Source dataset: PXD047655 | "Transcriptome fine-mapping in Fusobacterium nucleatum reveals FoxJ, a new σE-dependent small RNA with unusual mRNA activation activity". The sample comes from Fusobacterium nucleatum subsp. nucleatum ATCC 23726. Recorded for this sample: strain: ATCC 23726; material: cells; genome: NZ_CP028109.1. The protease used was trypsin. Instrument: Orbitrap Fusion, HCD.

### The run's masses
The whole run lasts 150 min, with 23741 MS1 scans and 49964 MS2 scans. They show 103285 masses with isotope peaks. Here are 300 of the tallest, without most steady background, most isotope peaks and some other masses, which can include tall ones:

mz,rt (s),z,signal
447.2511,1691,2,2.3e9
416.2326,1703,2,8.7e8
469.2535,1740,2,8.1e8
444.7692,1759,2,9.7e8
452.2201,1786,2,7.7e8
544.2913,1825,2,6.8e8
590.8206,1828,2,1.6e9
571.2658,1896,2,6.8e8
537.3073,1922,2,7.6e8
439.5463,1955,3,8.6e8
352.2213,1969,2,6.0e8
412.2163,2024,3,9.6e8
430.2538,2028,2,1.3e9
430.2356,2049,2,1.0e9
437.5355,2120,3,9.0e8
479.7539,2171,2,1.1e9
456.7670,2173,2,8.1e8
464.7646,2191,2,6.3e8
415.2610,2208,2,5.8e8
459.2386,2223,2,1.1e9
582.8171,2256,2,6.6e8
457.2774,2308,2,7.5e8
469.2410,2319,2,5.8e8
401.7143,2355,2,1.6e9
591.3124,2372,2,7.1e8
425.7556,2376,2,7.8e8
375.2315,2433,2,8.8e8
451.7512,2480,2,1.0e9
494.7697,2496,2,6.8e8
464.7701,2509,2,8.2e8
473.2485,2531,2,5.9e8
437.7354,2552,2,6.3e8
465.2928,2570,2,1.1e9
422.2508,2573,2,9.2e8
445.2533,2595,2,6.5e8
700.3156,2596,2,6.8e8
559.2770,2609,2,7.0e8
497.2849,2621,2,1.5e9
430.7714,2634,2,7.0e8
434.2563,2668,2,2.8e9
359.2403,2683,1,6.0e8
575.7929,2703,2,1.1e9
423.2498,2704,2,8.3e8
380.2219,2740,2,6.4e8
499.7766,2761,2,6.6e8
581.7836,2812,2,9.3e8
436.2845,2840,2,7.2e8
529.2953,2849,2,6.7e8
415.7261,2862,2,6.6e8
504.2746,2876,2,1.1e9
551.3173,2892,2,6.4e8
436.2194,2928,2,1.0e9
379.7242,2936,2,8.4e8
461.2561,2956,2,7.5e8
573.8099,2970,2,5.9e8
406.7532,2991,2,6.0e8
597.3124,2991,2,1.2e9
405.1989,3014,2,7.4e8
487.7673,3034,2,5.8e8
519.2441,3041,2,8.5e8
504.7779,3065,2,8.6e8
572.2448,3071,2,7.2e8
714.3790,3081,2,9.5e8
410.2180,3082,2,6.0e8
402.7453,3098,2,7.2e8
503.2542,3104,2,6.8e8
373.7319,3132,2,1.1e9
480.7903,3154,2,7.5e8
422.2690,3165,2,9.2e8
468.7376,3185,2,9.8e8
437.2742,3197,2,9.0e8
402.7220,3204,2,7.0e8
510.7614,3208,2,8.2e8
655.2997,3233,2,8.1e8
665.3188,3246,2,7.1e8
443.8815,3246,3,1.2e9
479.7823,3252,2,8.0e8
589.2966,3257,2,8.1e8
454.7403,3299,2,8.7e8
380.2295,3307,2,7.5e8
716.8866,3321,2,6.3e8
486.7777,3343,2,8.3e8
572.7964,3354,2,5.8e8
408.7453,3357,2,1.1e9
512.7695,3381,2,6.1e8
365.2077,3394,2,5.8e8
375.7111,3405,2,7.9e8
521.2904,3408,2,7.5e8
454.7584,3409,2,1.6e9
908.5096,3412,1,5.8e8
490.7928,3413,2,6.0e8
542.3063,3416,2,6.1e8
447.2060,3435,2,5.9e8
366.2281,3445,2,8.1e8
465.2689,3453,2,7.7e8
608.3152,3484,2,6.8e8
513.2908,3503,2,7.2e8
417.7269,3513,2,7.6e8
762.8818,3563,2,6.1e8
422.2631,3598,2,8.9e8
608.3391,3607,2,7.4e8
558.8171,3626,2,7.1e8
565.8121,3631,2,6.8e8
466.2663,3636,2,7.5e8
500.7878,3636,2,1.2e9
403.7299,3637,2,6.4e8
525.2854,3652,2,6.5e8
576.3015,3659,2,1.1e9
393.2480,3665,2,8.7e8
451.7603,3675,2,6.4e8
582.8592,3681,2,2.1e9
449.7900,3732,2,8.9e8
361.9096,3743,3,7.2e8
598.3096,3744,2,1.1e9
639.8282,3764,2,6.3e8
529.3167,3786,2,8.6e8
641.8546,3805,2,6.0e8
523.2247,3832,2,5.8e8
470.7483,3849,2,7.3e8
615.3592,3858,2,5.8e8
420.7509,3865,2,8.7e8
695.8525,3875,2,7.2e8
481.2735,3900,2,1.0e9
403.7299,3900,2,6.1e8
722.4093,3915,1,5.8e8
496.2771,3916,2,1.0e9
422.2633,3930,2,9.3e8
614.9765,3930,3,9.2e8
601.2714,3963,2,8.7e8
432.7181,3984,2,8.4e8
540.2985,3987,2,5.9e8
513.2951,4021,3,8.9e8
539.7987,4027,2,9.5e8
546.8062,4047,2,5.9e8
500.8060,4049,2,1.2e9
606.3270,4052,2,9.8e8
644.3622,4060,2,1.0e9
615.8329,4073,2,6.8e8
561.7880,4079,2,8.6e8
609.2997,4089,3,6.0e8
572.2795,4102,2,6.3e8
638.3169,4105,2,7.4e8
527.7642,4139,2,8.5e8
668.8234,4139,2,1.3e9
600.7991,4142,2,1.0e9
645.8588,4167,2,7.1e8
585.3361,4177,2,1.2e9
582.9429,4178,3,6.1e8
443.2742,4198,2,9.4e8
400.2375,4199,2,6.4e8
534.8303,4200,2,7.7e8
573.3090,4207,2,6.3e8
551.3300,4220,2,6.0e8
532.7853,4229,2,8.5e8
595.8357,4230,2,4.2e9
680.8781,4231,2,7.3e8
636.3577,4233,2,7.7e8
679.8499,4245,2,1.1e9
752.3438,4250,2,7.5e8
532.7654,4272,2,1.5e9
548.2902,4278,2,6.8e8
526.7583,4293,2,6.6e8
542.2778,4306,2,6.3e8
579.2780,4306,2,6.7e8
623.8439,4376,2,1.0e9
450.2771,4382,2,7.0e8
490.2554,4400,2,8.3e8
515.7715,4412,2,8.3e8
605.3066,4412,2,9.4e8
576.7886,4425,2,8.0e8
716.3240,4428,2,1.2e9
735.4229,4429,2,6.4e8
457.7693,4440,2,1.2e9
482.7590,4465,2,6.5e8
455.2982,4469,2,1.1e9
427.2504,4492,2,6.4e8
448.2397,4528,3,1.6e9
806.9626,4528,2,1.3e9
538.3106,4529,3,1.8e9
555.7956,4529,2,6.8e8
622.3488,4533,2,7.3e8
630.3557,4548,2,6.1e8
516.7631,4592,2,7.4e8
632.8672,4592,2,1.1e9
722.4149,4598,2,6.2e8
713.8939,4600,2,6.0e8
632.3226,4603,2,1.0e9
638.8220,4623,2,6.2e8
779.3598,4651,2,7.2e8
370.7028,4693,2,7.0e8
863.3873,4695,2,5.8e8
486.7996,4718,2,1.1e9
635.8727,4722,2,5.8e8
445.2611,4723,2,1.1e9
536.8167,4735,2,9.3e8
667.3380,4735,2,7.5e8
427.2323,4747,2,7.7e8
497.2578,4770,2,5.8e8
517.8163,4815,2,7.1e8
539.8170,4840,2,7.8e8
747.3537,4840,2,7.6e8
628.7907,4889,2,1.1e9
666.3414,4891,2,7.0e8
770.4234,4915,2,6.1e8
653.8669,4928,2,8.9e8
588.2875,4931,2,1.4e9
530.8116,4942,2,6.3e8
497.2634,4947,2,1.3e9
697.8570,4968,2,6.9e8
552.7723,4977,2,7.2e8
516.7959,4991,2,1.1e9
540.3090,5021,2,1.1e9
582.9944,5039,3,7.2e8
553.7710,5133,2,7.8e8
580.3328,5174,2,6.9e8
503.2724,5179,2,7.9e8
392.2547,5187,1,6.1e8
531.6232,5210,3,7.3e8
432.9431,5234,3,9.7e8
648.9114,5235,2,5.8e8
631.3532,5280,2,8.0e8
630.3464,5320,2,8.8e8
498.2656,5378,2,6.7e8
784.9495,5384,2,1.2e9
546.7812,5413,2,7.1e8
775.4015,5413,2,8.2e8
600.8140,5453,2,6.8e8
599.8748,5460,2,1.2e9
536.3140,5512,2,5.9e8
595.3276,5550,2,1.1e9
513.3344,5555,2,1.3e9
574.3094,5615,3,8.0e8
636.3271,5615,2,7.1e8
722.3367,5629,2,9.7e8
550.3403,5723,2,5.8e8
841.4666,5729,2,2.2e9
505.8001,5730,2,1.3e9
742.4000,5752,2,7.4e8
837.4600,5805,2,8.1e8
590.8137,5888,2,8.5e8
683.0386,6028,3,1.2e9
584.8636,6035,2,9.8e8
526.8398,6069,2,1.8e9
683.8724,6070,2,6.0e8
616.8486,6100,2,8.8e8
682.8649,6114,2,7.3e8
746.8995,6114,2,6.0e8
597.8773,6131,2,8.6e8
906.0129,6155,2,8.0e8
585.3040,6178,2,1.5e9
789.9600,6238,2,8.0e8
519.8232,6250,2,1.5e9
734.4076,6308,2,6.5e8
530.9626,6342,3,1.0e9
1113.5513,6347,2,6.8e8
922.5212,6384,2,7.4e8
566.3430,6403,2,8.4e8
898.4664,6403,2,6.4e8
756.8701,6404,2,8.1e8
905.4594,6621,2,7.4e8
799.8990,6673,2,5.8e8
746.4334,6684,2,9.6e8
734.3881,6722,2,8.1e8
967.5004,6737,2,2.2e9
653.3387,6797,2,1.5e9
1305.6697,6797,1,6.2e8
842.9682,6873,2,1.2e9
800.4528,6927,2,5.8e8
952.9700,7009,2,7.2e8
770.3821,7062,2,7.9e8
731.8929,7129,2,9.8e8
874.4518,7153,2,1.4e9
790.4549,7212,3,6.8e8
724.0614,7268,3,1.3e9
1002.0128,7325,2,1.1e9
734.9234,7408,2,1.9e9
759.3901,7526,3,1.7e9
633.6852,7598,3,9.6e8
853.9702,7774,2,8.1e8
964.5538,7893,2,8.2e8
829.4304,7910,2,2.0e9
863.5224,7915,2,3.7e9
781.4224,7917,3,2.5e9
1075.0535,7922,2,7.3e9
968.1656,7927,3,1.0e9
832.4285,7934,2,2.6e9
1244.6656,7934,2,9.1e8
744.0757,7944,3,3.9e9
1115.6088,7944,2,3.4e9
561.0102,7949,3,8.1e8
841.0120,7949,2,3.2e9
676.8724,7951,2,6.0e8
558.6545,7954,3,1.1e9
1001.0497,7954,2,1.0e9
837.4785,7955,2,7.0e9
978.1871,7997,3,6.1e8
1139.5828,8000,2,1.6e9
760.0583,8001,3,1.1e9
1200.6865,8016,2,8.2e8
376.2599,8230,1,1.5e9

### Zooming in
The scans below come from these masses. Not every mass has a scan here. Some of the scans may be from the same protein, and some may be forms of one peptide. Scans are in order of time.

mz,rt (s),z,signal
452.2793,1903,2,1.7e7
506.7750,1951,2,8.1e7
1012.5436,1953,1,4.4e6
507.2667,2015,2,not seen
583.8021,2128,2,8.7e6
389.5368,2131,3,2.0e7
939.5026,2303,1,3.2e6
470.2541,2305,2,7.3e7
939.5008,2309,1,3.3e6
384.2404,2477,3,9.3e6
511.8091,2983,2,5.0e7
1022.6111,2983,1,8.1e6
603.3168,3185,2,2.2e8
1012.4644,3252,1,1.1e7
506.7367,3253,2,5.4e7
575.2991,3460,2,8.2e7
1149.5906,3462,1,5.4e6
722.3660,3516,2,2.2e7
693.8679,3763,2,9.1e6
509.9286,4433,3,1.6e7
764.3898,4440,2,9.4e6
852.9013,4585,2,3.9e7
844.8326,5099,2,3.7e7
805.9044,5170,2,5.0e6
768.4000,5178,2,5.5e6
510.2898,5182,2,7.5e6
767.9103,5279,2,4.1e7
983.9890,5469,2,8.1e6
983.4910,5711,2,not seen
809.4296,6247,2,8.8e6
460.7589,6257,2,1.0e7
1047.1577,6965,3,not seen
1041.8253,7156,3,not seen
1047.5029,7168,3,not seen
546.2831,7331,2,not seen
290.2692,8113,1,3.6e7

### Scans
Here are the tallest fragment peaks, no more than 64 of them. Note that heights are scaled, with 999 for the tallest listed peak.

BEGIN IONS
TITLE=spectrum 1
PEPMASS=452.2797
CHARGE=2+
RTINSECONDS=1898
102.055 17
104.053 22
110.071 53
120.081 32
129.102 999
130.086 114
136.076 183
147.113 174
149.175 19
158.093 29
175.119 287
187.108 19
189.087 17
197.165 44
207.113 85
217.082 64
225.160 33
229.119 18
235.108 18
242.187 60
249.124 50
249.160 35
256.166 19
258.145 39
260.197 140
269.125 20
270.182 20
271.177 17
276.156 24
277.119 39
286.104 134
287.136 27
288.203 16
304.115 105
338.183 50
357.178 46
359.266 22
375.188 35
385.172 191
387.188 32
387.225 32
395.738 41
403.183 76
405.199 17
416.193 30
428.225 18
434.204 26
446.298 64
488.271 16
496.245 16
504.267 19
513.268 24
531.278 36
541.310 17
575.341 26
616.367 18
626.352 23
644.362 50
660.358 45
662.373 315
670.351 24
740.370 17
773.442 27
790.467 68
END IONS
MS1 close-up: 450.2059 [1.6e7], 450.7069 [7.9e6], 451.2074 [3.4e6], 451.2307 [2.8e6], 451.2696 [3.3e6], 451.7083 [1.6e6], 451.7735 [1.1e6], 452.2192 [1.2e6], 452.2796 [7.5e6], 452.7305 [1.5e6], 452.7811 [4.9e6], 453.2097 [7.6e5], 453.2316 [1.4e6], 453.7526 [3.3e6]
Assigned peaks: y1 at 147.11; y2 at 260.20; y3 at 359.27; y4 at 446.30; y5 at 575.34; y6 at 662.37; y7 at 790.47; y7++ at 395.74; b2 at 242.19; b6 at 644.36; y1-H2O at 129.10; y1-NH3 at 130.09; y7-NH3 at 773.44; y7-NH3++ at 387.23; b2-NH3 at 225.16; b6-H2O at 626.35; a6 at 616.37; SES-H2O internal at 286.10; SES internal at 304.12; SESV internal at 403.18; immonium E at 102.06
Putative peptide: LKSESVIK
Confidence: 99%
Source protein: a variant or close relative of Aspartate--tRNA ligase (aspS, Q8RGJ4)

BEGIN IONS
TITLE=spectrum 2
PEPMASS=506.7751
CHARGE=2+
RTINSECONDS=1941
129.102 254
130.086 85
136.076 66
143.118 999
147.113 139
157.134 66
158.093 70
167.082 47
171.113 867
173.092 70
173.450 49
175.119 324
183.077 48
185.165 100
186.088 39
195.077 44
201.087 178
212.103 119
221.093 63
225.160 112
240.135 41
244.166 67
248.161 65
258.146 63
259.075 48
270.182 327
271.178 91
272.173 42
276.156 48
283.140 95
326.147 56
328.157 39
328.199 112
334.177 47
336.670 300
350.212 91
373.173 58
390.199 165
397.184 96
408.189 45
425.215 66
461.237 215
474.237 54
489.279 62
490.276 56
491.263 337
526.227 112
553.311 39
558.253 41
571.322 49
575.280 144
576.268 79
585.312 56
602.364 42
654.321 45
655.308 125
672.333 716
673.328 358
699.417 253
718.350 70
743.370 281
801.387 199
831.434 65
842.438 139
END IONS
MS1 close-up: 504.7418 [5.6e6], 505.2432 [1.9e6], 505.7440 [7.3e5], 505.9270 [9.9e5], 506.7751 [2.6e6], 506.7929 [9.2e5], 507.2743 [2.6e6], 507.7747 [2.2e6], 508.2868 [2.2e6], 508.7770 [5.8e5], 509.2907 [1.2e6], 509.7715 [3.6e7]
Assigned peaks: y1 at 147.11; y2 at 276.16; y3 at 390.20; y4 at 461.24; y5 at 575.28; y6 at 672.33; y6++ at 336.67; y7 at 743.37; y8 at 842.44; b2 at 171.11; b3 at 270.18; y1-H2O at 129.10; y1-NH3 at 130.09; y2-H2O at 258.15; y3-NH3 at 373.17; y5-NH3 at 558.25; y6-H2O at 654.32; y6-NH3 at 655.31; y6-NH3++ at 328.16; a2 at 143.12; NA-CO internal at 158.09; NA internal at 186.09; PN internal at 212.10; APN internal at 283.14; PNAN internal at 397.18; PNANE internal at 526.23
Putative peptide: AVVAPNANEK
Confidence: 99%
Source protein: Aspartate--tRNA ligase (aspS, Q8RGJ4)

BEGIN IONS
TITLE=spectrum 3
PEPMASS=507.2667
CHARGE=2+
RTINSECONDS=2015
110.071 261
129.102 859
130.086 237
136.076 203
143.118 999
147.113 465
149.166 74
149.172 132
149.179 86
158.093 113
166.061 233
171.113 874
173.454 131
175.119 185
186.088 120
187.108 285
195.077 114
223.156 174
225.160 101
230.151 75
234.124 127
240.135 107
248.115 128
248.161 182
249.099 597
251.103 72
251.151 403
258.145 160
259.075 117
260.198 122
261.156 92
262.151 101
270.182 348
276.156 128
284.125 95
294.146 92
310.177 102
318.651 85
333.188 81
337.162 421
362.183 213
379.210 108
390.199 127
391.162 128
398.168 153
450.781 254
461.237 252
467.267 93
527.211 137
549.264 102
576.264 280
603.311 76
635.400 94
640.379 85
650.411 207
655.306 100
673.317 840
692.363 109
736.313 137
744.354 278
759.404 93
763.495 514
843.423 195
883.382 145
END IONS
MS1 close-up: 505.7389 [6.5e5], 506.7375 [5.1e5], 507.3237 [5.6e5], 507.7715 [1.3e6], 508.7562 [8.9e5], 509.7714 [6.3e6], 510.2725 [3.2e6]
Relative to scan 2, the neutral mass is about 0.98 Da heavier. The peaks in common include that scan's b2, b3, y1, y2, y3 and y4. Moved by the same mass, divided by the ion's charge: that scan's y5 to 576.26, y6 to 673.32, y6++ to 337.16, y7 to 744.35, y8 to 843.42.
Assigned peaks: y1 at 147.11; y2 at 276.16; y3 at 390.20; y4 at 461.24; y5 at 576.26; y6 at 673.32; y6++ at 337.16; y7 at 744.35; y8 at 843.42; b2 at 171.11; b3 at 270.18; y1-H2O at 129.10; y1-NH3 at 130.09; y2-H2O at 258.15; y6-H2O at 655.31; a2 at 143.12; AN-CO internal at 158.09; AN internal at 186.09; APN[Deamidated] internal at 284.13; PN[Deamidated]AN internal at 398.17; PN[Deamidated]ANE internal at 527.21
Putative peptide: AVVAPN[Deamidated]ANEK
Confidence: 99%
Source protein: Aspartate--tRNA ligase (aspS, Q8RGJ4)

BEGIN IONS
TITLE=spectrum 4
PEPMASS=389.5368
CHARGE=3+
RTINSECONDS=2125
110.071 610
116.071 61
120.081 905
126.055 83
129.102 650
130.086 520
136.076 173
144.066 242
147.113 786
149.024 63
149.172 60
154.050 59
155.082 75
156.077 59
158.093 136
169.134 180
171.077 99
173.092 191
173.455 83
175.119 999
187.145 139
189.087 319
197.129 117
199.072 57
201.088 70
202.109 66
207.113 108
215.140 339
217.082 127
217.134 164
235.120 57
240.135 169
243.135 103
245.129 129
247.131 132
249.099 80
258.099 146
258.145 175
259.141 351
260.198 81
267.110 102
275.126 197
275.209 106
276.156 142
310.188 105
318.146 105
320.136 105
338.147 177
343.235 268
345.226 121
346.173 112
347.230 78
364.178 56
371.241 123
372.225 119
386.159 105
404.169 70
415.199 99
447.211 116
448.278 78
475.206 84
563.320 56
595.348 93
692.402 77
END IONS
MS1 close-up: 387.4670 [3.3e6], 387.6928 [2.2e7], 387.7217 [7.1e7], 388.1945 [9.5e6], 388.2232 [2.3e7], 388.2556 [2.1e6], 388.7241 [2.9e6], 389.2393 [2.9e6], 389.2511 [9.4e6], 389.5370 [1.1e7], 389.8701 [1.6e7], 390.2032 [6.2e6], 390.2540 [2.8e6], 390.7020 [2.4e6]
Assigned peaks: y1 at 147.11; y2 at 260.20; y3 at 347.23; y4 at 448.28; y5 at 595.35; y6 at 692.40; b2 at 201.09; b3 at 338.15; b4 at 475.21; y1-H2O at 129.10; y1-NH3 at 130.09; b3-H2O at 320.14; a2 at 173.09; a4 at 447.21; EHH-H2O internal at 386.16; EHH internal at 404.17; immonium H at 110.07; immonium F at 120.08
Putative peptide: AEHHPFTSIK
Confidence: 99%
Source protein: Aspartate--tRNA ligase (aspS, Q8RGJ4)

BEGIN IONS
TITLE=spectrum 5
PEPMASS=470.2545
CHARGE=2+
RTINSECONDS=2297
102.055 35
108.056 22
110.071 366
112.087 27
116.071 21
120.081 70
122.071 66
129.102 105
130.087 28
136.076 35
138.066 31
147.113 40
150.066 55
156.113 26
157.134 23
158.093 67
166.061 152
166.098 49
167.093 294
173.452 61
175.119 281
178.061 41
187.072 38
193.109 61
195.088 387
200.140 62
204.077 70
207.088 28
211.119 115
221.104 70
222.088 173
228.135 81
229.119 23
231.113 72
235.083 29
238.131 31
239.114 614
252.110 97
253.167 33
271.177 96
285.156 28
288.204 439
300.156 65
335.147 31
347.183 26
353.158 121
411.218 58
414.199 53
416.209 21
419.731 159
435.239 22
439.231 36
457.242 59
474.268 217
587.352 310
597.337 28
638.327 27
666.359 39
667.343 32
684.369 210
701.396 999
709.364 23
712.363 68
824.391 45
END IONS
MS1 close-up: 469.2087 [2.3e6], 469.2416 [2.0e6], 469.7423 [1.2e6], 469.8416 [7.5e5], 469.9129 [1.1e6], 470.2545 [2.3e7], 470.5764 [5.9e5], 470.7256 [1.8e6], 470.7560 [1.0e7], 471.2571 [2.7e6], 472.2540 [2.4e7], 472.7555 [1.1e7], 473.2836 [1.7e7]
Assigned peaks: y1 at 175.12; y2 at 288.20; y4 at 474.27; y5 at 587.35; y6 at 701.40; y7++ at 419.73; b2 at 239.11; b3 at 353.16; y1-NH3 at 158.09; y2-NH3 at 271.18; y4-NH3 at 457.24; y6-NH3 at 684.37; y7-NH3++ at 411.22; b2-H2O at 221.10; b3-H2O at 335.15; a2 at 211.12; GE internal at 187.07; NL-CO internal at 200.14; NL internal at 228.14; HN internal at 252.11; NLG internal at 285.16; NLGE internal at 414.20; immonium E at 102.06; immonium H at 110.07; immonium R-NH3 at 112.09
Putative peptide: THNLGELR
Confidence: 99%
Source protein: Aspartate--tRNA ligase (aspS, Q8RGJ4)
Probably co-isolated: LDAAQTYR (2+, m/z 469.24): b2 at 229.12; b3 at 300.16; y3 at 439.23; y5 at 638.33; y6 at 709.36; y7 at 824.39

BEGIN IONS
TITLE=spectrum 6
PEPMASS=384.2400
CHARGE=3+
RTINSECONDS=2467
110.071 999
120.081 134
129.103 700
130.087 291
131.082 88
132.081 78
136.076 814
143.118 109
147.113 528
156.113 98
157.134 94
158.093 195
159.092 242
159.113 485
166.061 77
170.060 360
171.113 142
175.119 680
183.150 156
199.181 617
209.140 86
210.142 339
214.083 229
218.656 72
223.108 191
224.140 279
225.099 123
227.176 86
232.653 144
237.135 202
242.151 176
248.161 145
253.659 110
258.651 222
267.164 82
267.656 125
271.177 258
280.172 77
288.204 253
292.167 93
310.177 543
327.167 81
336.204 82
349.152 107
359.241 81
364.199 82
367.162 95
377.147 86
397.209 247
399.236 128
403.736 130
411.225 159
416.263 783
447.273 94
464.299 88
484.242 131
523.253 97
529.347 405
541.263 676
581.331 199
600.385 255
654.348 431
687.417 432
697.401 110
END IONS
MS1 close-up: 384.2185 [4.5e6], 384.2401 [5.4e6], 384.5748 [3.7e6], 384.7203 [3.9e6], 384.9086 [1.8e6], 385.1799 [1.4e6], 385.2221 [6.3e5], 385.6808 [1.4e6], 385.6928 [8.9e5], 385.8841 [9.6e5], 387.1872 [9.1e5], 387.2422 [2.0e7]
Assigned peaks: y1 at 175.12; y2 at 288.20; y3 at 359.24; y4 at 416.26; y5 at 529.35; y6 at 600.39; y7 at 687.42; b4 at 464.30; b4++ at 232.65; y1-NH3 at 158.09; y2-NH3 at 271.18; y4-NH3 at 399.24; y8-H2O++ at 403.74; b4-NH3 at 447.27; b4-NH3++ at 224.14; b5-H2O++ at 267.16; b5-NH3++ at 267.66; ALG internal at 242.15; VVH internal at 336.20; immonium H at 110.07
Putative peptide: KVVHSALGALR
Confidence: 99%
Source protein: Aspartate--tRNA ligase (aspS, Q8RGJ4)

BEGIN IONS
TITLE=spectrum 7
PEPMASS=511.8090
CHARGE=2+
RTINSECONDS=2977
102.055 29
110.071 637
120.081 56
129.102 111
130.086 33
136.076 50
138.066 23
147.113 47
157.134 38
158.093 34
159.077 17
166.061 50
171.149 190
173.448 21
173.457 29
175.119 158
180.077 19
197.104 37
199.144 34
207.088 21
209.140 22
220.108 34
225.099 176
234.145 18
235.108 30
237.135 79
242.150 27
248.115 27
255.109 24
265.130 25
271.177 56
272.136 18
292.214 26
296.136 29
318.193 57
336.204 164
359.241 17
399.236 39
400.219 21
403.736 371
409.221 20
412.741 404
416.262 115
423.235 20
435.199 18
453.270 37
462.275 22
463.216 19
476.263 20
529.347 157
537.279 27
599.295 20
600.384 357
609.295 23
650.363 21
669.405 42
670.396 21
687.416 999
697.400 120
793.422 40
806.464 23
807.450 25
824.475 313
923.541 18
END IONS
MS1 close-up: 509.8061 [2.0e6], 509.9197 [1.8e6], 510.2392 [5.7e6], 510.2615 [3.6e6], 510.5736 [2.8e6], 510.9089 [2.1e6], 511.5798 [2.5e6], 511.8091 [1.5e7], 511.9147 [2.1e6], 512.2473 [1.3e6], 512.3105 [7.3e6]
Compared with scan 6, this peptide measures about 128.09 Da lighter. Shared peaks include that scan's y1, y3, y4, y5, y6 and y7. Moved by the same mass: scan 6's b4 to 336.20 (b3 here).
Assigned peaks: y1 at 175.12; y3 at 359.24; y4 at 416.26; y5 at 529.35; y6 at 600.38; y7 at 687.42; y8 at 824.48; y8++ at 412.74; y9 at 923.54; y9++ at 462.28; b2 at 199.14; b3 at 336.20; b4 at 423.24; y1-NH3 at 158.09; y2-NH3 at 271.18; y4-NH3 at 399.24; y7-H2O at 669.41; y7-NH3 at 670.40; y8-H2O at 806.46; y8-NH3 at 807.45; y8-H2O++ at 403.74; y9-H2O++ at 453.27; b3-H2O at 318.19; b5-H2O at 476.26; a2 at 171.15; SA internal at 159.08; HS-CO internal at 197.10; HS-H2O internal at 207.09; VH-CO internal at 209.14; HS internal at 225.10; VH internal at 237.14; ALG internal at 242.15; HSA internal at 296.14; HSAL internal at 409.22; immonium H at 110.07
Putative peptide: VVHSALGALR
Confidence: 99%
Source protein: Aspartate--tRNA ligase (aspS, Q8RGJ4)

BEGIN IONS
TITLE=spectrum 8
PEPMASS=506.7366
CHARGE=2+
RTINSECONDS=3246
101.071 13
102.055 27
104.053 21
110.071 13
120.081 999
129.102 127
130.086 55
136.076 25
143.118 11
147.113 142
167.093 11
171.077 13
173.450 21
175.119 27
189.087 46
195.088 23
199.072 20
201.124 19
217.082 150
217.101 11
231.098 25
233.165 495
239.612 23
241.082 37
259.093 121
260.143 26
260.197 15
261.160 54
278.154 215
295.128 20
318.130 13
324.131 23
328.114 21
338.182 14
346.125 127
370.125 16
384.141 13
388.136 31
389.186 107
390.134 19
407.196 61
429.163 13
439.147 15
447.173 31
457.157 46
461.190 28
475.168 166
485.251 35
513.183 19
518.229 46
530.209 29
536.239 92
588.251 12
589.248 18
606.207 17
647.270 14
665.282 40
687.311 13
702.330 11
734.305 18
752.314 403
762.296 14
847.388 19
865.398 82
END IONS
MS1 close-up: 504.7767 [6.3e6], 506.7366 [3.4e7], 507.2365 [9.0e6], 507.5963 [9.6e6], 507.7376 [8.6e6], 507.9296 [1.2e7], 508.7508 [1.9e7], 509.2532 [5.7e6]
Assigned peaks: y1 at 147.11; y2 at 278.15; y3 at 407.20; y4 at 536.24; y5 at 665.28; y6 at 752.31; y7 at 865.40; b2 at 261.16; y1-H2O at 129.10; y1-NH3 at 130.09; y2-H2O at 260.14; y3-H2O at 389.19; y4-H2O at 518.23; y5-H2O at 647.27; y6-H2O at 734.31; y7-H2O at 847.39; a2 at 233.17; SE-CO internal at 189.09; SE-H2O internal at 199.07; LS internal at 201.12; SE internal at 217.08; EE-CO internal at 231.10; EE-H2O internal at 241.08; EE internal at 259.09; SEE-H2O internal at 328.11; SEE internal at 346.13; EEE-H2O internal at 370.13; EEE internal at 388.14; EEM internal at 390.13; SEEE internal at 475.17; immonium E at 102.06; immonium M at 104.05; immonium F at 120.08
Putative peptide: FLSEEEMK
Confidence: 99%
Source protein: Aspartate--tRNA ligase (aspS, Q8RGJ4)
Probably co-isolated: GHEHQLETTDILK (3+, m/z 507.60): b2 at 195.09; y2 at 260.20; b3 at 324.13; b4 at 461.19; b5 at 589.25; b6 at 702.33

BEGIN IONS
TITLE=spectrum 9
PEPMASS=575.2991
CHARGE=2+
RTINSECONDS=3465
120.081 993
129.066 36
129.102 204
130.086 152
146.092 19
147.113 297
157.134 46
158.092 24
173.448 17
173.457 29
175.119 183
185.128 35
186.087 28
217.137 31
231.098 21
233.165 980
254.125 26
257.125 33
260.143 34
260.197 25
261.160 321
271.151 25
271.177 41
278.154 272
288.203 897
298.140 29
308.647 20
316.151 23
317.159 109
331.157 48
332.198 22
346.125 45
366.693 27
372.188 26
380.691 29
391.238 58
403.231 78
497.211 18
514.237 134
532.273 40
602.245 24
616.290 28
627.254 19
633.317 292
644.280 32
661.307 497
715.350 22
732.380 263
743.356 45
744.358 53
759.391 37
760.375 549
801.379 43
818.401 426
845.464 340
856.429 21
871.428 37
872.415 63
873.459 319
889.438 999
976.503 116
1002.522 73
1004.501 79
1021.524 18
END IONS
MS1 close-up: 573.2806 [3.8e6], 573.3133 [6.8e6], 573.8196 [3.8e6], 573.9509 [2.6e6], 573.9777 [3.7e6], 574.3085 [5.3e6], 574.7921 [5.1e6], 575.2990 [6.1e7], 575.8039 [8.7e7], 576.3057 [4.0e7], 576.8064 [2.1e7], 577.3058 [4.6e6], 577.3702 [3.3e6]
Assigned peaks: y1 at 175.12; y2 at 288.20; y3 at 403.23; y4 at 532.27; y5 at 633.32; y7 at 818.40; y8 at 889.44; y9 at 1002.52; b2 at 261.16; b3 at 332.20; y1-NH3 at 158.09; y2-NH3 at 271.18; y5-NH3 at 616.29; y6-NH3 at 744.36; y6-H2O++ at 372.19; y7-NH3 at 801.38; y8-H2O at 871.43; y8-NH3 at 872.42; a2 at 233.17; AG internal at 129.07; LA-CO internal at 157.13; LA internal at 185.13; GQ internal at 186.09; TE internal at 231.10; AGQ internal at 257.13; TED internal at 346.13; immonium F at 120.08
Putative peptide: FLAGQTEDIR
Confidence: 99%
Source protein: Aspartate--tRNA ligase (aspS, Q8RGJ4)
Probably co-isolated: NRENFVIMK (2+, m/z 575.80): y1 at 147.11; b2 at 271.15; y2 at 278.15; y3 at 391.24; b4 at 514.24; b5 at 661.31; b6 at 760.38; b7 at 873.46; b8 at 1004.50

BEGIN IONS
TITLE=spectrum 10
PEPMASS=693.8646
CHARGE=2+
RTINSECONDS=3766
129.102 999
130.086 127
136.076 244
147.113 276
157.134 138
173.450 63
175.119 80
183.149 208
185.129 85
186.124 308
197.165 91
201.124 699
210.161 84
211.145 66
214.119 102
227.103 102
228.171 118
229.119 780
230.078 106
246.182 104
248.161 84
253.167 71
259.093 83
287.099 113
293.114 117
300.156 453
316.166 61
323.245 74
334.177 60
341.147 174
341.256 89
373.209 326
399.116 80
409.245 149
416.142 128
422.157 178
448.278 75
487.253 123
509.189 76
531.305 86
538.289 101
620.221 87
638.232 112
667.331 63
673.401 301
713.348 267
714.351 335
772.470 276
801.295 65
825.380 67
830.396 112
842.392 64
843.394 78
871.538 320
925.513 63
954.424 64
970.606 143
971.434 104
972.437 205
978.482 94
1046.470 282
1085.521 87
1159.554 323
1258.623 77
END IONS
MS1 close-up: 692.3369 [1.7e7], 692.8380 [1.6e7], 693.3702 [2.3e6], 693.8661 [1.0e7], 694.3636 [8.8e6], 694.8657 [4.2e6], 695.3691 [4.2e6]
Assigned peaks: y1 at 147.11; y2 at 246.18; y3 at 409.25; y4 at 538.29; y5 at 667.33; y6 at 830.40; y8 at 1046.47; y9 at 1159.55; y10 at 1258.62; b2 at 228.17; b3 at 341.26; b8 at 978.48; y1-H2O at 129.10; y1-NH3 at 130.09; b2-H2O at 210.16; b2-NH3 at 211.15; b3-H2O at 323.25; EYE internal at 422.16; SEYE internal at 509.19; immonium Y at 136.08
Putative peptide: KVISEYEEYVK
Confidence: 99%
Source protein: Aspartate--tRNA ligase (aspS, Q8RGJ4)
Probably co-isolated: DLAIEEPENPEK (2+, m/z 692.34): b2 at 229.12; b3 at 300.16; y3 at 373.21; y4 at 487.25; y6 at 713.35; y7 at 842.39; y8 at 971.43

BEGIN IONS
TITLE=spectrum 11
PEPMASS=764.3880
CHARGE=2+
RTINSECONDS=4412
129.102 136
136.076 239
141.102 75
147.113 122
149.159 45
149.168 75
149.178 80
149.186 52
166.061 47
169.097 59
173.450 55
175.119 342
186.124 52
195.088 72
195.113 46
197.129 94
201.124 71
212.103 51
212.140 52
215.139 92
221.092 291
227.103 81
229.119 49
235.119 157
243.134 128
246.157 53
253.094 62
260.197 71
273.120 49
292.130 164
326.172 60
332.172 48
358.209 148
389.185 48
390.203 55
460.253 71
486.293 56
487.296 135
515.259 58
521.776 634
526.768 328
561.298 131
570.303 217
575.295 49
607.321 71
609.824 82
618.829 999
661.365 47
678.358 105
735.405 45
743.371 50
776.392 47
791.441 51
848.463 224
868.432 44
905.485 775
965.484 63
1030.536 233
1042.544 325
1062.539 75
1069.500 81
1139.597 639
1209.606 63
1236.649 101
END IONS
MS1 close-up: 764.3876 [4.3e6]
Assigned peaks: y1 at 175.12; y4 at 460.25; y5 at 607.32; y6 at 678.36; y7 at 791.44; y8 at 848.46; y9 at 905.49; y10 at 1042.54; y10++ at 521.78; y11 at 1139.60; y11++ at 570.30; y12 at 1236.65; y12++ at 618.83; b2 at 221.09; b3 at 292.13; b4 at 389.19; y2-NH3 at 273.12; y11-H2O++ at 561.30; y12-H2O++ at 609.82; AP-CO internal at 141.10; AP internal at 169.10; HG internal at 195.09; PP internal at 195.11; ID-CO internal at 201.12; ID internal at 229.12; PH internal at 235.12; PPH internal at 332.17; immonium Y at 136.08
Putative peptide: YGAPPHGGLAFGIDR
Confidence: 99%
Source protein: Aspartate--tRNA ligase (aspS, Q8RGJ4)

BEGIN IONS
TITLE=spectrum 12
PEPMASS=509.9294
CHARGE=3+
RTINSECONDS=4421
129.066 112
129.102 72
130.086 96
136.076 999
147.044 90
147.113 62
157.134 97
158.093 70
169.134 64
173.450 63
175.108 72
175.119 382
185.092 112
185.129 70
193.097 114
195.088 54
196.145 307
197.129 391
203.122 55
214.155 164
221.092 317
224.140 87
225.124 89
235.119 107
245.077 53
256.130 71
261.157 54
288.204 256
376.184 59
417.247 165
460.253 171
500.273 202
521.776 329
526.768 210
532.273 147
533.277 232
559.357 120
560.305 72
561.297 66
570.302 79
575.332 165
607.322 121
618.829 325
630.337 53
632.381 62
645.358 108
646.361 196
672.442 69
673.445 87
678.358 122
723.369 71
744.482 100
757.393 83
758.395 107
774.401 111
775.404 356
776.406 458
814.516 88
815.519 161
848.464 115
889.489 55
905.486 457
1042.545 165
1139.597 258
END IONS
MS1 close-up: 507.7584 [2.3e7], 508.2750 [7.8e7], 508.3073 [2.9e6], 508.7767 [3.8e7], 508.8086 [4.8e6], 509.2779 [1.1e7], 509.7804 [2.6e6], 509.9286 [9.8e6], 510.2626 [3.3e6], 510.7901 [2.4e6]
Same neutral mass as scan 11, at another charge and at about the same time. Recurring here: scan 11's y6, y8, y9, y10, y10++, y11, y11++ and y12++.
Assigned peaks: y1 at 175.12; y4 at 460.25; y5 at 607.32; y6 at 678.36; y8 at 848.46; y9 at 905.49; y10 at 1042.55; y10++ at 521.78; y11 at 1139.60; y11++ at 570.30; y12++ at 618.83; b2 at 221.09; y1-NH3 at 158.09; y11-H2O++ at 561.30; a2 at 193.10; GA internal at 129.07; LA-CO internal at 157.13; LA internal at 185.13; HG internal at 195.09; PH internal at 235.12; immonium Y at 136.08
Putative peptide: YGAPPHGGLAFGIDR
Confidence: 99%
Source protein: Aspartate--tRNA ligase (aspS, Q8RGJ4)

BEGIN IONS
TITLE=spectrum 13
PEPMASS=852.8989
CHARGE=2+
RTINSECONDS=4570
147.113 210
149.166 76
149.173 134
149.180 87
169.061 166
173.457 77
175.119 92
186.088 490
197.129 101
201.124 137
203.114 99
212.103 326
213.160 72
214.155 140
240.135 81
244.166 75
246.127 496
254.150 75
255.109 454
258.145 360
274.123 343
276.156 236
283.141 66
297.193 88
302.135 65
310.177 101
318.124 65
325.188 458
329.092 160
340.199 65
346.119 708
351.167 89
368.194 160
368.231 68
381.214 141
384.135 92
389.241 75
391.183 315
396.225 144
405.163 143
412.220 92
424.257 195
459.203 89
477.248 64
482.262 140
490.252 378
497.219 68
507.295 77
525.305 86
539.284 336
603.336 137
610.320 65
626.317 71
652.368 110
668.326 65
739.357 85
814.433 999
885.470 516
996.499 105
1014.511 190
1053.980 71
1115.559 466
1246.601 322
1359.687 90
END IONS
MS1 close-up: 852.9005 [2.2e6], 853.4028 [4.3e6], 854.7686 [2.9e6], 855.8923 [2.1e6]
Assigned peaks: y1 at 147.11; y2 at 276.16; y3 at 391.18; y4 at 490.25; y5 at 603.34; y7 at 814.43; y8 at 885.47; y9 at 1014.51; y10 at 1115.56; y11 at 1246.60; y12 at 1359.69; b2 at 186.09; b3 at 346.12; b4 at 459.20; y2-H2O at 258.15; y9-H2O at 996.50; b2-NH3 at 169.06; b3-NH3 at 329.09; a3 at 318.12; PN internal at 212.10; IV internal at 213.16; C[Carbamidomethyl]L-CO internal at 246.13; C[Carbamidomethyl]L internal at 274.12; APN internal at 283.14; TEA internal at 302.14; PNI internal at 325.19; APNI internal at 396.23; C[Carbamidomethyl]LM internal at 405.16; PNIV internal at 424.26; PNIVD internal at 539.28; PNIVDE internal at 668.33
Putative peptide: GQC[Carbamidomethyl]LMTEAPNIVDEK
Confidence: 99%
Source protein: a variant or close relative of Aspartate--tRNA ligase (aspS, Q8RGJ4)

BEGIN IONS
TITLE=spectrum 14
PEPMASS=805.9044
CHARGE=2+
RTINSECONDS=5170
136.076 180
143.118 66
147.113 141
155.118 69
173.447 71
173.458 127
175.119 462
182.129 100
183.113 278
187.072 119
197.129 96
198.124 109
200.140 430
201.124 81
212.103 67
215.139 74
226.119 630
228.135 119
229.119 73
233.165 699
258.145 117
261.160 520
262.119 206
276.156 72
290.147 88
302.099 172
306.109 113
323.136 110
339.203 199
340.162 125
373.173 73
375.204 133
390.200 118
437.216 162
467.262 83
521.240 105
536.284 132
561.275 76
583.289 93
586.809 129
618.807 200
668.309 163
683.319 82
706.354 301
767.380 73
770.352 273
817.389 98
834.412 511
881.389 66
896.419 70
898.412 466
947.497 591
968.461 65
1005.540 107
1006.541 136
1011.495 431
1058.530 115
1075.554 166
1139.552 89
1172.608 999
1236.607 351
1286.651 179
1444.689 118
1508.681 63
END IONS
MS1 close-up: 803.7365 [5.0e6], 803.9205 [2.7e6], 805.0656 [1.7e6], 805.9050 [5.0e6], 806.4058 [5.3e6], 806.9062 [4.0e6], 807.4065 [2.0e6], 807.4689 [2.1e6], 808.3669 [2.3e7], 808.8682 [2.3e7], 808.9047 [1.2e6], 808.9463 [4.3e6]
Assigned peaks: y1 at 175.12; y2 at 290.15; y3 at 437.22; y4 at 536.28; y5 at 683.32; y6 at 770.35; y7 at 898.41; y8 at 1011.50; y9 at 1139.55; y10 at 1236.61; y10++ at 618.81; b2 at 261.16; b3 at 375.20; y6-CH4SO at 706.35; y7-CH4SO at 834.41; y7-NH3 at 881.39; y8-CH4SO at 947.50; y9-CH4SO at 1075.55; y9-H2O++ at 561.28; y10-CH4SO at 1172.61; y10-CH4SO++ at 586.81; y11-CH4SO at 1286.65; b5-NH3 at 583.29; a2 at 233.17; PQI internal at 339.20; NPQ internal at 340.16; PQIQ internal at 467.26
Putative peptide: IFNPQIQSM[Oxidation]VFDR
Confidence: 99%
Source protein: Aspartate--tRNA ligase (aspS, Q8RGJ4)

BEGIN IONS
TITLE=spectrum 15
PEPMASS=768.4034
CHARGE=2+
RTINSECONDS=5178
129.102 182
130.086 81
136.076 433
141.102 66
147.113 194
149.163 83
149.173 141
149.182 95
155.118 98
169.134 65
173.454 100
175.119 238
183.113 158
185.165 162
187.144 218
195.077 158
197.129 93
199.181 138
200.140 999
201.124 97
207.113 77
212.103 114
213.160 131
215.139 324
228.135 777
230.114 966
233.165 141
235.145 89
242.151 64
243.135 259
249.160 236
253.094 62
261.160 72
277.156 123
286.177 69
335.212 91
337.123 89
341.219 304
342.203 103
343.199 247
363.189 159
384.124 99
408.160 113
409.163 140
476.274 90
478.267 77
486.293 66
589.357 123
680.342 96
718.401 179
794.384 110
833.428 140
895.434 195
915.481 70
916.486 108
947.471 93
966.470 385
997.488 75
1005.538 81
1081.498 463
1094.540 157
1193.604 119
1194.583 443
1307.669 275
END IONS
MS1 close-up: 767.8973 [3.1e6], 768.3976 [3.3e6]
Assigned peaks: y1 at 147.11; y3 at 363.19; y4 at 476.27; y5 at 589.36; y6 at 718.40; y7 at 833.43; y8 at 947.47; y9 at 1094.54; y10 at 1193.60; b2 at 230.11; b3 at 343.20; y1-H2O at 129.10; y1-NH3 at 130.09; b2-H2O at 212.10; QIV internal at 341.22
Putative peptide: TQIVFNN[Deamidated]ELLSEK
Confidence: 98%
Source protein: Aspartate--tRNA ligase (aspS, Q8RGJ4)

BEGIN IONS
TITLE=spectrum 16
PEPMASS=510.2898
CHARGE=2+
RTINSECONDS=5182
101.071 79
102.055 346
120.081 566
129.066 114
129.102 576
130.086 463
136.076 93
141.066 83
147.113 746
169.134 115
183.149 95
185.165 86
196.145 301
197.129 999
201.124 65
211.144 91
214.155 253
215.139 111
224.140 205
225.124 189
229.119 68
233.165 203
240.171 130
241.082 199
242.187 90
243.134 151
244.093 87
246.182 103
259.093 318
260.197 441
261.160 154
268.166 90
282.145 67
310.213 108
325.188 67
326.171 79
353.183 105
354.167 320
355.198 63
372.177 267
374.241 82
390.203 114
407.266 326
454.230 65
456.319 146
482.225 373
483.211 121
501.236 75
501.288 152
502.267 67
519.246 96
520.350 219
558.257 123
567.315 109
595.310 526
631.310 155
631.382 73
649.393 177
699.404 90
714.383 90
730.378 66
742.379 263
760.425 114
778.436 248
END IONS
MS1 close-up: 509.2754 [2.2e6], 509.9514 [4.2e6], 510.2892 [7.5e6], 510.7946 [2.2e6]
Assigned peaks: y1 at 147.11; y2 at 260.20; y3 at 407.27; y4 at 520.35; y5 at 649.39; y6 at 778.44; y1-H2O at 129.10; y1-NH3 at 130.09; y2-H2O at 242.19; y5-H2O at 631.38; y6-H2O at 760.43; b2-H2O at 224.14; b2-NH3 at 225.12; b3-H2O at 353.18; b3-NH3 at 354.17; b4-H2O at 482.23; b4-NH3 at 483.21; b5-H2O at 595.31; b6-H2O at 742.38; a1 at 101.07; a2 at 214.16; p-H2O++ at 501.29; LE-CO internal at 215.14; LF-CO internal at 233.17; EE-H2O internal at 241.08; LE internal at 243.13; EE internal at 259.09; LF internal at 261.16; LEE internal at 372.18; ELF internal at 390.20; EELF internal at 519.25; immonium E at 102.06; immonium F at 120.08
Putative peptide: QLEELFIK
Confidence: 90%
Source protein: Aspartate--tRNA ligase (aspS, Q8RGJ4)

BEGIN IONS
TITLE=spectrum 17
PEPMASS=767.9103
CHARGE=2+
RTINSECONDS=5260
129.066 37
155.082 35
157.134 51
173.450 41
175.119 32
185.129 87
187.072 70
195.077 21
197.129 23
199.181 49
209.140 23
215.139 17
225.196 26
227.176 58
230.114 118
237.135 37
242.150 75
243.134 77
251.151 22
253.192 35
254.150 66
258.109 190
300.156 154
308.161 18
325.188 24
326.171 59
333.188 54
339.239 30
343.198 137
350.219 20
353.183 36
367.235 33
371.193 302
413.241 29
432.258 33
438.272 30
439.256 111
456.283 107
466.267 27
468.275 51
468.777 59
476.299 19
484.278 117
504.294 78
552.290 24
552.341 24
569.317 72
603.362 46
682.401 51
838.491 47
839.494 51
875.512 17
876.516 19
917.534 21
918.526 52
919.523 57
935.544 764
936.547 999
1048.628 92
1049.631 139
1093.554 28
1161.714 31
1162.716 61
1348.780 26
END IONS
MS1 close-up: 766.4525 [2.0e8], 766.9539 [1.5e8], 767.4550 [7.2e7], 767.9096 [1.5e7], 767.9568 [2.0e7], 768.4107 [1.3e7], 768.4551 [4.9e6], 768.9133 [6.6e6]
Compared with scan 15, the neutral mass is about 0.99 Da lighter. Shared peaks include scan 15's b2 and b3. Moved by the same mass: scan 15's y9 to 1093.55.
Assigned peaks: y9 at 1093.55; b2 at 230.11; b3 at 343.20; b3-H2O at 325.19; b3-NH3 at 326.17
Putative peptide: TQIVFNNELLSEK
Confidence: 90%
Source protein: Aspartate--tRNA ligase (aspS, Q8RGJ4)
Probably co-isolated: IAGELLPGVIHVSAR (2+, m/z 766.45): y1 at 175.12; b2 at 185.13; b3 at 242.15; y3 at 333.19; b4 at 371.19; y4 at 432.26; b5 at 484.28; y5 at 569.32; y6 at 682.40; y8 at 838.49; y9 at 935.54; y10 at 1048.63; y11 at 1161.71

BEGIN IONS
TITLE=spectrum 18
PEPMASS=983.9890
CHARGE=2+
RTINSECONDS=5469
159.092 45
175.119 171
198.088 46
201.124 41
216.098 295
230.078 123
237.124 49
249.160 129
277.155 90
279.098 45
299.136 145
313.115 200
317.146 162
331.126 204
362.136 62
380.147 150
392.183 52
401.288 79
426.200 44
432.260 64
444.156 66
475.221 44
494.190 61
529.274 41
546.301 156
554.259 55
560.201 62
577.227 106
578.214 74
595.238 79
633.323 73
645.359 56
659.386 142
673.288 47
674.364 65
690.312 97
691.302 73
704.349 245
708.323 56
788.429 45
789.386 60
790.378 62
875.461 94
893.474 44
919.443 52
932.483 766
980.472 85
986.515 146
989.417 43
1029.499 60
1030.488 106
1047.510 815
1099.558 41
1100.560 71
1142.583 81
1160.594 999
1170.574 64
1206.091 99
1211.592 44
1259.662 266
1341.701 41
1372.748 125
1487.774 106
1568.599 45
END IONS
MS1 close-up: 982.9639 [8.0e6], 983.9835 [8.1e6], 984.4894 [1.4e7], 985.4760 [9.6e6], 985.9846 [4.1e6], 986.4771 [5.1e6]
Assigned peaks: y1 at 175.12; y4 at 432.26; y6 at 546.30; y7 at 659.39; y8 at 788.43; y9 at 875.46; y10 at 932.48; y11 at 1047.51; y12 at 1160.59; y13 at 1259.66; y14 at 1372.75; y15 at 1487.77; b2 at 216.10; b3 at 317.15; b5 at 595.24; b6 at 708.32; y6-NH3 at 529.27; y11-H2O at 1029.50; y11-NH3 at 1030.49; y12-H2O at 1142.58; b2-H2O at 198.09; b3-H2O at 299.14; b5-H2O at 577.23; b5-NH3 at 578.21; b6-H2O at 690.31; b6-NH3 at 691.30; b7-H2O at 789.39; SI internal at 201.12; YD internal at 279.10; TYD-H2O internal at 362.14; TYD internal at 380.15; YDL internal at 392.18; NTYD internal at 494.19
Putative peptide: TNTYDLVLN[Deamidated]GSEIGGGSIR
Confidence: 99%
Source protein: Aspartate--tRNA ligase (aspS, Q8RGJ4)

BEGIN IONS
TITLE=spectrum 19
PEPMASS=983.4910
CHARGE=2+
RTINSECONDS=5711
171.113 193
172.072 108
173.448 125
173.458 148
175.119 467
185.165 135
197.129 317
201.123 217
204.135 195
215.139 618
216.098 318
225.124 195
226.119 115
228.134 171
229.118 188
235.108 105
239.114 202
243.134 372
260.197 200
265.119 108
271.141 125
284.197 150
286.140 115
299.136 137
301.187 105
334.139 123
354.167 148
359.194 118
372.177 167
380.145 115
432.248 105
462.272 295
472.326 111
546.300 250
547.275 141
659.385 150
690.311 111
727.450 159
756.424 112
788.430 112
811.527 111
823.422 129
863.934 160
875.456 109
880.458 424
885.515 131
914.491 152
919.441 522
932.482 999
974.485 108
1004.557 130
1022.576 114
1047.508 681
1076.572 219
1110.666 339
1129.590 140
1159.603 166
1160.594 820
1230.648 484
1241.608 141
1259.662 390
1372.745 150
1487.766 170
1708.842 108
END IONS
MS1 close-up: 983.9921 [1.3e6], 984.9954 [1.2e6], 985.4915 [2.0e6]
Compared with scan 18, the neutral mass is about 1.00 Da lighter. The peaks in common include that scan's b2, y1, y6, y7, y8, y9 and y10. Shifted by that mass: scan 18's y12 to 1159.60.
Assigned peaks: y1 at 175.12; y6 at 546.30; y7 at 659.39; y8 at 788.43; y9 at 875.46; y10 at 932.48; y12 at 1159.60; b2 at 216.10; b3-H2O at 299.14; b6-H2O at 690.31; p-H2O++ at 974.49; GGG internal at 172.07; IGG internal at 228.13; TYD internal at 380.15
Putative peptide: TNTYDLVLNGSEIGGGSIR
Confidence: 90%
Source protein: Aspartate--tRNA ligase (aspS, Q8RGJ4)

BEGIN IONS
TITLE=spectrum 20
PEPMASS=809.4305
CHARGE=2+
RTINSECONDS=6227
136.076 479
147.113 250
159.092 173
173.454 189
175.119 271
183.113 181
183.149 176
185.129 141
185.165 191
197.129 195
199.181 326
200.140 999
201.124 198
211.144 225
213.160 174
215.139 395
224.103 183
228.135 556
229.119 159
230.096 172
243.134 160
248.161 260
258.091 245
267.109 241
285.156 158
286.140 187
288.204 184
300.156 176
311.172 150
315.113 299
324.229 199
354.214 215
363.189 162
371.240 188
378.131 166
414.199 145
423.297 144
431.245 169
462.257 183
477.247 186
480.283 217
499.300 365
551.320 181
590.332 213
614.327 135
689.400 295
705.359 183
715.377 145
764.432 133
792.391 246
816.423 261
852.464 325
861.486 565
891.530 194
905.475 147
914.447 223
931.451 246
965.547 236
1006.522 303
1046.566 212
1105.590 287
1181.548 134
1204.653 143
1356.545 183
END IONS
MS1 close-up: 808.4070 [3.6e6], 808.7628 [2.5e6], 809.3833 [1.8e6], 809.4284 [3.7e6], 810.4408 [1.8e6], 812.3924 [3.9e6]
Assigned peaks: y1 at 147.11; y2 at 248.16; y3 at 363.19; y4 at 462.26; y6 at 705.36; y7 at 792.39; y8 at 905.48; y9 at 1006.52; y10 at 1105.59; y11 at 1204.65; b2 at 228.14; b3 at 285.16; b4 at 414.20; a2 at 200.14; GEV internal at 286.14; IGE internal at 300.16; immonium W at 159.09
Putative peptide: NIGEVVTLSGWVDTK
Confidence: 99%
Source protein: Aspartate--tRNA ligase (aspS, Q8RGJ4)
Probably co-isolated: EHPLIVYIPC[Carbamidomethyl]GVGGAPGGVAYGLK (3+, m/z 808.76): b2 at 267.11; b4 at 477.25; y4 at 480.28; y5 at 551.32; b5 at 590.33; b6 at 689.40; y8 at 764.43; b7 at 852.46; y9 at 861.49; b8 at 965.55; y12 at 1046.57

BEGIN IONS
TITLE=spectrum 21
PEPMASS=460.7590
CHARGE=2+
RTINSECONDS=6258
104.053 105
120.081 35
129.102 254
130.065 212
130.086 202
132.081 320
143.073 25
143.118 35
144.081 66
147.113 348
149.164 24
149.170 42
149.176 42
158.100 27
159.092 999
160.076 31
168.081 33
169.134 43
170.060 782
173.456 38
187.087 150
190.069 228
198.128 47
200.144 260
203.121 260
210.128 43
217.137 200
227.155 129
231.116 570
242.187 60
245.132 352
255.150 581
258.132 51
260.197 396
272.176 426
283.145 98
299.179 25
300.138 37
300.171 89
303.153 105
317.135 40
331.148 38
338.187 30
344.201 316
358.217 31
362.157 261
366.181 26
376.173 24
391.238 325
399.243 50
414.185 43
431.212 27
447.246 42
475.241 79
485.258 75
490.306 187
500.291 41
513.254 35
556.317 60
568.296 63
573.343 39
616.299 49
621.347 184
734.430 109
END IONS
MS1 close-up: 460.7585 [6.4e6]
Assigned peaks: y1 at 147.11; y2 at 260.20; y3 at 391.24; y4 at 490.31; y5 at 621.35; y6 at 734.43; b2 at 300.17; b3 at 431.21; y1-H2O at 129.10; y1-NH3 at 130.09; y2-H2O at 242.19; a2 at 272.18; LMV internal at 344.20; MVM internal at 362.16; LMVM internal at 475.24; immonium M at 104.05; immonium W at 159.09
Putative peptide: WLMVMLK
Confidence: 99%
Source protein: Aspartate--tRNA ligase (aspS, Q8RGJ4)

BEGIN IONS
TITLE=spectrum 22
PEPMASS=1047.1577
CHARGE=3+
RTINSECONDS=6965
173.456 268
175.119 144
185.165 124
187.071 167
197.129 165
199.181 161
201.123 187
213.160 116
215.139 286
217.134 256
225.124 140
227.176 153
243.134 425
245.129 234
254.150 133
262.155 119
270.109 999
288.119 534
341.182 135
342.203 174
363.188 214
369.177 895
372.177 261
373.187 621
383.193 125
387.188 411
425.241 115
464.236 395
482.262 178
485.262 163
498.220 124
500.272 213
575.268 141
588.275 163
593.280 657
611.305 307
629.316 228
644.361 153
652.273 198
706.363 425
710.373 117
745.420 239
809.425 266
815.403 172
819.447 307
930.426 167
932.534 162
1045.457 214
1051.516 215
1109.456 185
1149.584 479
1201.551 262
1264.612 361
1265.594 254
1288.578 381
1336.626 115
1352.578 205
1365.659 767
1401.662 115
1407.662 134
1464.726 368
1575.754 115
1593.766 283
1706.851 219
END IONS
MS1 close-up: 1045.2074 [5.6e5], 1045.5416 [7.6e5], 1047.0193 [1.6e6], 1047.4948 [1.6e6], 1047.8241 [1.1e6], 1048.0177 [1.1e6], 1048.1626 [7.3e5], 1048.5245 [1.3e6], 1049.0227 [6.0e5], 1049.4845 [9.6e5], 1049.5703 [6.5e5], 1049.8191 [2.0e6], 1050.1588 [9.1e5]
Assigned peaks: y1 at 175.12; y5 at 652.27; y9 at 1109.46; y12 at 1352.58; b2 at 243.13; b3 at 372.18; b4 at 485.26; y5-CH4SO at 588.28; y7-CH4SO at 815.40; y8-CH4SO at 930.43; y9-CH4SO at 1045.46; y11-CH4SO at 1201.55; y12-CH4SO at 1288.58; y13-CH4SO at 1401.66; b2-H2O at 225.12; a2 at 215.14
Putative peptide: EIEILNTC[Carbamidomethyl]DTLPFQISGVDDNLSENM[Oxidation]R
Confidence: 90%
Source protein: a variant or close relative of Aspartate--tRNA ligase (aspS, Q8RGJ4)
Probably co-isolated: DATVLEVTDGC[Carbamidomethyl]LLIETSEK (2+, m/z 1047.02): b2 at 187.07; b3 at 288.12; y3 at 363.19; b4 at 387.19; y4 at 464.24; b5 at 500.27; y5 at 593.28; b6 at 629.32; y6 at 706.36; y7 at 819.45; y8 at 932.53; y10 at 1149.58; y11 at 1264.61; y12 at 1365.66; y13 at 1464.73; y14 at 1593.77; y15 at 1706.85

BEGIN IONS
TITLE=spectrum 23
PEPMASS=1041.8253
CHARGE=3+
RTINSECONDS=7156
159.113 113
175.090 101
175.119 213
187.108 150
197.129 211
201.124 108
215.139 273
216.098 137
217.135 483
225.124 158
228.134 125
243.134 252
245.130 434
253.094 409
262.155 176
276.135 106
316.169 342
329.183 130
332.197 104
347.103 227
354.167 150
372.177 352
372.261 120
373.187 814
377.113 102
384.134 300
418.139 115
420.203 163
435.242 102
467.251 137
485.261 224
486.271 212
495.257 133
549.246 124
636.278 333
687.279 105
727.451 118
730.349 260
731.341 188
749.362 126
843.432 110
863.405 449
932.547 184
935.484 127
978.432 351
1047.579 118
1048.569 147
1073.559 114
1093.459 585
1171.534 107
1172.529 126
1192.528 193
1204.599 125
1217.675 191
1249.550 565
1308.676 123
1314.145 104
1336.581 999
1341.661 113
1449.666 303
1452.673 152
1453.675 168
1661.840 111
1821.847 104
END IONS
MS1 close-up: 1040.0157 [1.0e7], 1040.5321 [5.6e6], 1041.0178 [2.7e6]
Relative to scan 22, the neutral mass is about 16.00 Da lighter. Shared peaks include that scan's b2, b3, b4 and y1. Shifted by that mass: that scan's y5 to 636.28, y9 to 1093.46, y12 to 1336.58.
Assigned peaks: y1 at 175.12; y3 at 420.20; y4 at 549.25; y5 at 636.28; y6 at 749.36; y7 at 863.41; y8 at 978.43; y9 at 1093.46; y10 at 1192.53; y11 at 1249.55; y12 at 1336.58; y13 at 1449.67; y16 at 1821.85; b2 at 243.13; b3 at 372.18; b4 at 485.26; b2-H2O at 225.12; b3-H2O at 354.17; b4-H2O at 467.25; b10-H2O at 1171.53; a2 at 215.14; IS internal at 201.12; NT internal at 216.10; PF-CO internal at 217.14; LN internal at 228.13; PF internal at 245.13; FQ internal at 276.14; LNT internal at 329.18; PFQ internal at 373.19; TC[Carbamidomethyl]D internal at 377.11; LPFQ internal at 486.27; b10-H2O M+1 at 1172.53
Putative peptide: EIEILNTC[Carbamidomethyl]DTLPFQISGVDDNLSENMR
Confidence: 99%
Source protein: a variant or close relative of Aspartate--tRNA ligase (aspS, Q8RGJ4)

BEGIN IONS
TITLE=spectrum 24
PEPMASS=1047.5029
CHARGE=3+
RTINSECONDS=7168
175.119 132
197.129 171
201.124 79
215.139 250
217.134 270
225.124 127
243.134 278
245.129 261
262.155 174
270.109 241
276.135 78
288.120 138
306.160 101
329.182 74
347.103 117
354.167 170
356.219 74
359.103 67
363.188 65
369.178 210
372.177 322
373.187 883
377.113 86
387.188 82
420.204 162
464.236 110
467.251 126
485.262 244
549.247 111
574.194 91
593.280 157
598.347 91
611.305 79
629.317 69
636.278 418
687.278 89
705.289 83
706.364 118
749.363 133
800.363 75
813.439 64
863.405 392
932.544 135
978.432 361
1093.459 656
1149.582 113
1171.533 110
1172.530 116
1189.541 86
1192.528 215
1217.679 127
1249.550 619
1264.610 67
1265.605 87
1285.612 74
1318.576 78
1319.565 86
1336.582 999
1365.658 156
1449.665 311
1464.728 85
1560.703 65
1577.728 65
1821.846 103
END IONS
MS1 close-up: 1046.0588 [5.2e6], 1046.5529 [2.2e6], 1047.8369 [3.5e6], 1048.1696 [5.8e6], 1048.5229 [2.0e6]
Assigned peaks: y1 at 175.12; y2 at 306.16; y3 at 420.20; y4 at 549.25; y5 at 636.28; y6 at 749.36; y7 at 863.41; y8 at 978.43; y9 at 1093.46; y10 at 1192.53; y11 at 1249.55; y12 at 1336.58; y13 at 1449.67; y14 at 1577.73; b2 at 243.13; b3 at 372.18; b4 at 485.26; b5 at 598.35; b7 at 813.44; b10 at 1189.54; y12-H2O at 1318.58; y12-NH3 at 1319.57; y14-NH3 at 1560.70; b2-H2O at 225.12; b3-H2O at 354.17; b4-H2O at 467.25; b10-H2O at 1171.53; b11-NH3 at 1285.61; a2 at 215.14; IS internal at 201.12; FQ internal at 276.14; LNT internal at 329.18; IEI internal at 356.22; TC[Carbamidomethyl]D-H2O internal at 359.10; TC[Carbamidomethyl]D internal at 377.11; b10-H2O M+1 at 1172.53
Putative peptide: EIEILNTC[Carbamidomethyl]DTLP[Oxidation]FQISGVDDNLSENMR selected as M+1
Confidence: 90%
Source protein: a variant or close relative of Aspartate--tRNA ligase (aspS, Q8RGJ4)

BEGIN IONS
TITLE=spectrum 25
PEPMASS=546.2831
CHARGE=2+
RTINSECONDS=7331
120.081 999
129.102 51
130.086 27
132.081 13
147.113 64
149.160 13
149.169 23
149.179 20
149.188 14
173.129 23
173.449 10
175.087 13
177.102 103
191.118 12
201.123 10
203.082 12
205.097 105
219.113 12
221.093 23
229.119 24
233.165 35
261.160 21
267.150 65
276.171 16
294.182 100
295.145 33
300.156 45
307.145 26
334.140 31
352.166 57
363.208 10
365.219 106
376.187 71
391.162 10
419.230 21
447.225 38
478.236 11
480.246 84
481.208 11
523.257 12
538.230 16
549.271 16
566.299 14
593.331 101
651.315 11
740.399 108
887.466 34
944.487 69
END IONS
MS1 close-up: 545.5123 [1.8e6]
Assigned peaks: y1 at 147.11; y2 at 294.18; y3 at 365.22; y4 at 480.25; y5 at 593.33; y6 at 740.40; y7 at 887.47; y8 at 944.49; b2 at 205.10; b3 at 352.17; y1-H2O at 129.10; y1-NH3 at 130.09; y2-H2O at 276.17; a2 at 177.10; AF-CO internal at 191.12; LD-CO internal at 201.12; AF internal at 219.11; LD internal at 229.12; FL-CO internal at 233.17; FL internal at 261.16; FF-CO internal at 267.15; FF internal at 295.15; LDA internal at 300.16; DAF internal at 334.14; FLD internal at 376.19; FLDA internal at 447.23; FFLD internal at 523.26; immonium F at 120.08
Putative peptide: FGFFLDAFK
Confidence: 99%
Source protein: Aspartate--tRNA ligase (aspS, Q8RGJ4)

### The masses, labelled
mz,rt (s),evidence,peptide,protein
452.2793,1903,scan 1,LKSESVIK,a variant or close relative of aspS
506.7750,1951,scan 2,AVVAPNANEK,aspS
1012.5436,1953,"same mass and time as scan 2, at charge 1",AVVAPNANEK,aspS
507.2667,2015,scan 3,AVVAPN[Deamidated]ANEK,aspS
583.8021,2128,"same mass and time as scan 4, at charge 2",AEHHPFTSIK,aspS
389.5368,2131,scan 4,AEHHPFTSIK,aspS
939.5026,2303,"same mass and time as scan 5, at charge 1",THNLGELR,aspS
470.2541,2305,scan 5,THNLGELR,aspS
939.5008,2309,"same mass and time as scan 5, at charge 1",THNLGELR,aspS
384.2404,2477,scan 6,KVVHSALGALR,aspS
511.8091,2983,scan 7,VVHSALGALR,aspS
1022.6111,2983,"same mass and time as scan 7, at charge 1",VVHSALGALR,aspS
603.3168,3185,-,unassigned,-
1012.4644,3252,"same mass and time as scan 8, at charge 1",FLSEEEMK,aspS
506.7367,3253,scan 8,FLSEEEMK,aspS
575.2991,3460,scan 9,FLAGQTEDIR,aspS
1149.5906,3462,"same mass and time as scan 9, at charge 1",FLAGQTEDIR,aspS
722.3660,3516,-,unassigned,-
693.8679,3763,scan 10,KVISEYEEYVK,aspS
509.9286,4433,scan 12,YGAPPHGGLAFGIDR,aspS
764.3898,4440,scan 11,YGAPPHGGLAFGIDR,aspS
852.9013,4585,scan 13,GQC[Carbamidomethyl]LMTEAPNIVDEK,a variant or close relative of aspS
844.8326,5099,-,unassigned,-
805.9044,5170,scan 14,IFNPQIQSM[Oxidation]VFDR,aspS
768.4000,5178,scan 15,TQIVFNN[Deamidated]ELLSEK,aspS
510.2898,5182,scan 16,QLEELFIK,aspS
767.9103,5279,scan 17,TQIVFNNELLSEK,aspS
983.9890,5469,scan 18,TNTYDLVLN[Deamidated]GSEIGGGSIR,aspS
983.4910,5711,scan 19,TNTYDLVLNGSEIGGGSIR,aspS
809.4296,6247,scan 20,NIGEVVTLSGWVDTK,aspS
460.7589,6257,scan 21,WLMVMLK,aspS
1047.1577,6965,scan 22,EIEILNTC[Carbamidomethyl]DTLPFQISGVDDNLSENM[Oxidation]R,a variant or close relative of aspS
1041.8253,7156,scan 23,EIEILNTC[Carbamidomethyl]DTLPFQISGVDDNLSENMR,a variant or close relative of aspS
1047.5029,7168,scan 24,EIEILNTC[Carbamidomethyl]DTLP[Oxidation]FQISGVDDNLSENMR selected as M+1,a variant or close relative of aspS
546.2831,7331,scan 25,FGFFLDAFK,aspS
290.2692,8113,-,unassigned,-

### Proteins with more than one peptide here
- Scans 1, 2, 3, 4, 5, 6, 7, 8, 9, 10, 11, 12, 13, 14, 15, 16, 17, 18, 19, 20, 21, 22, 23, 24 and 25: 19 peptides of Aspartate--tRNA ligase (aspS, Q8RGJ4) or of its close relatives.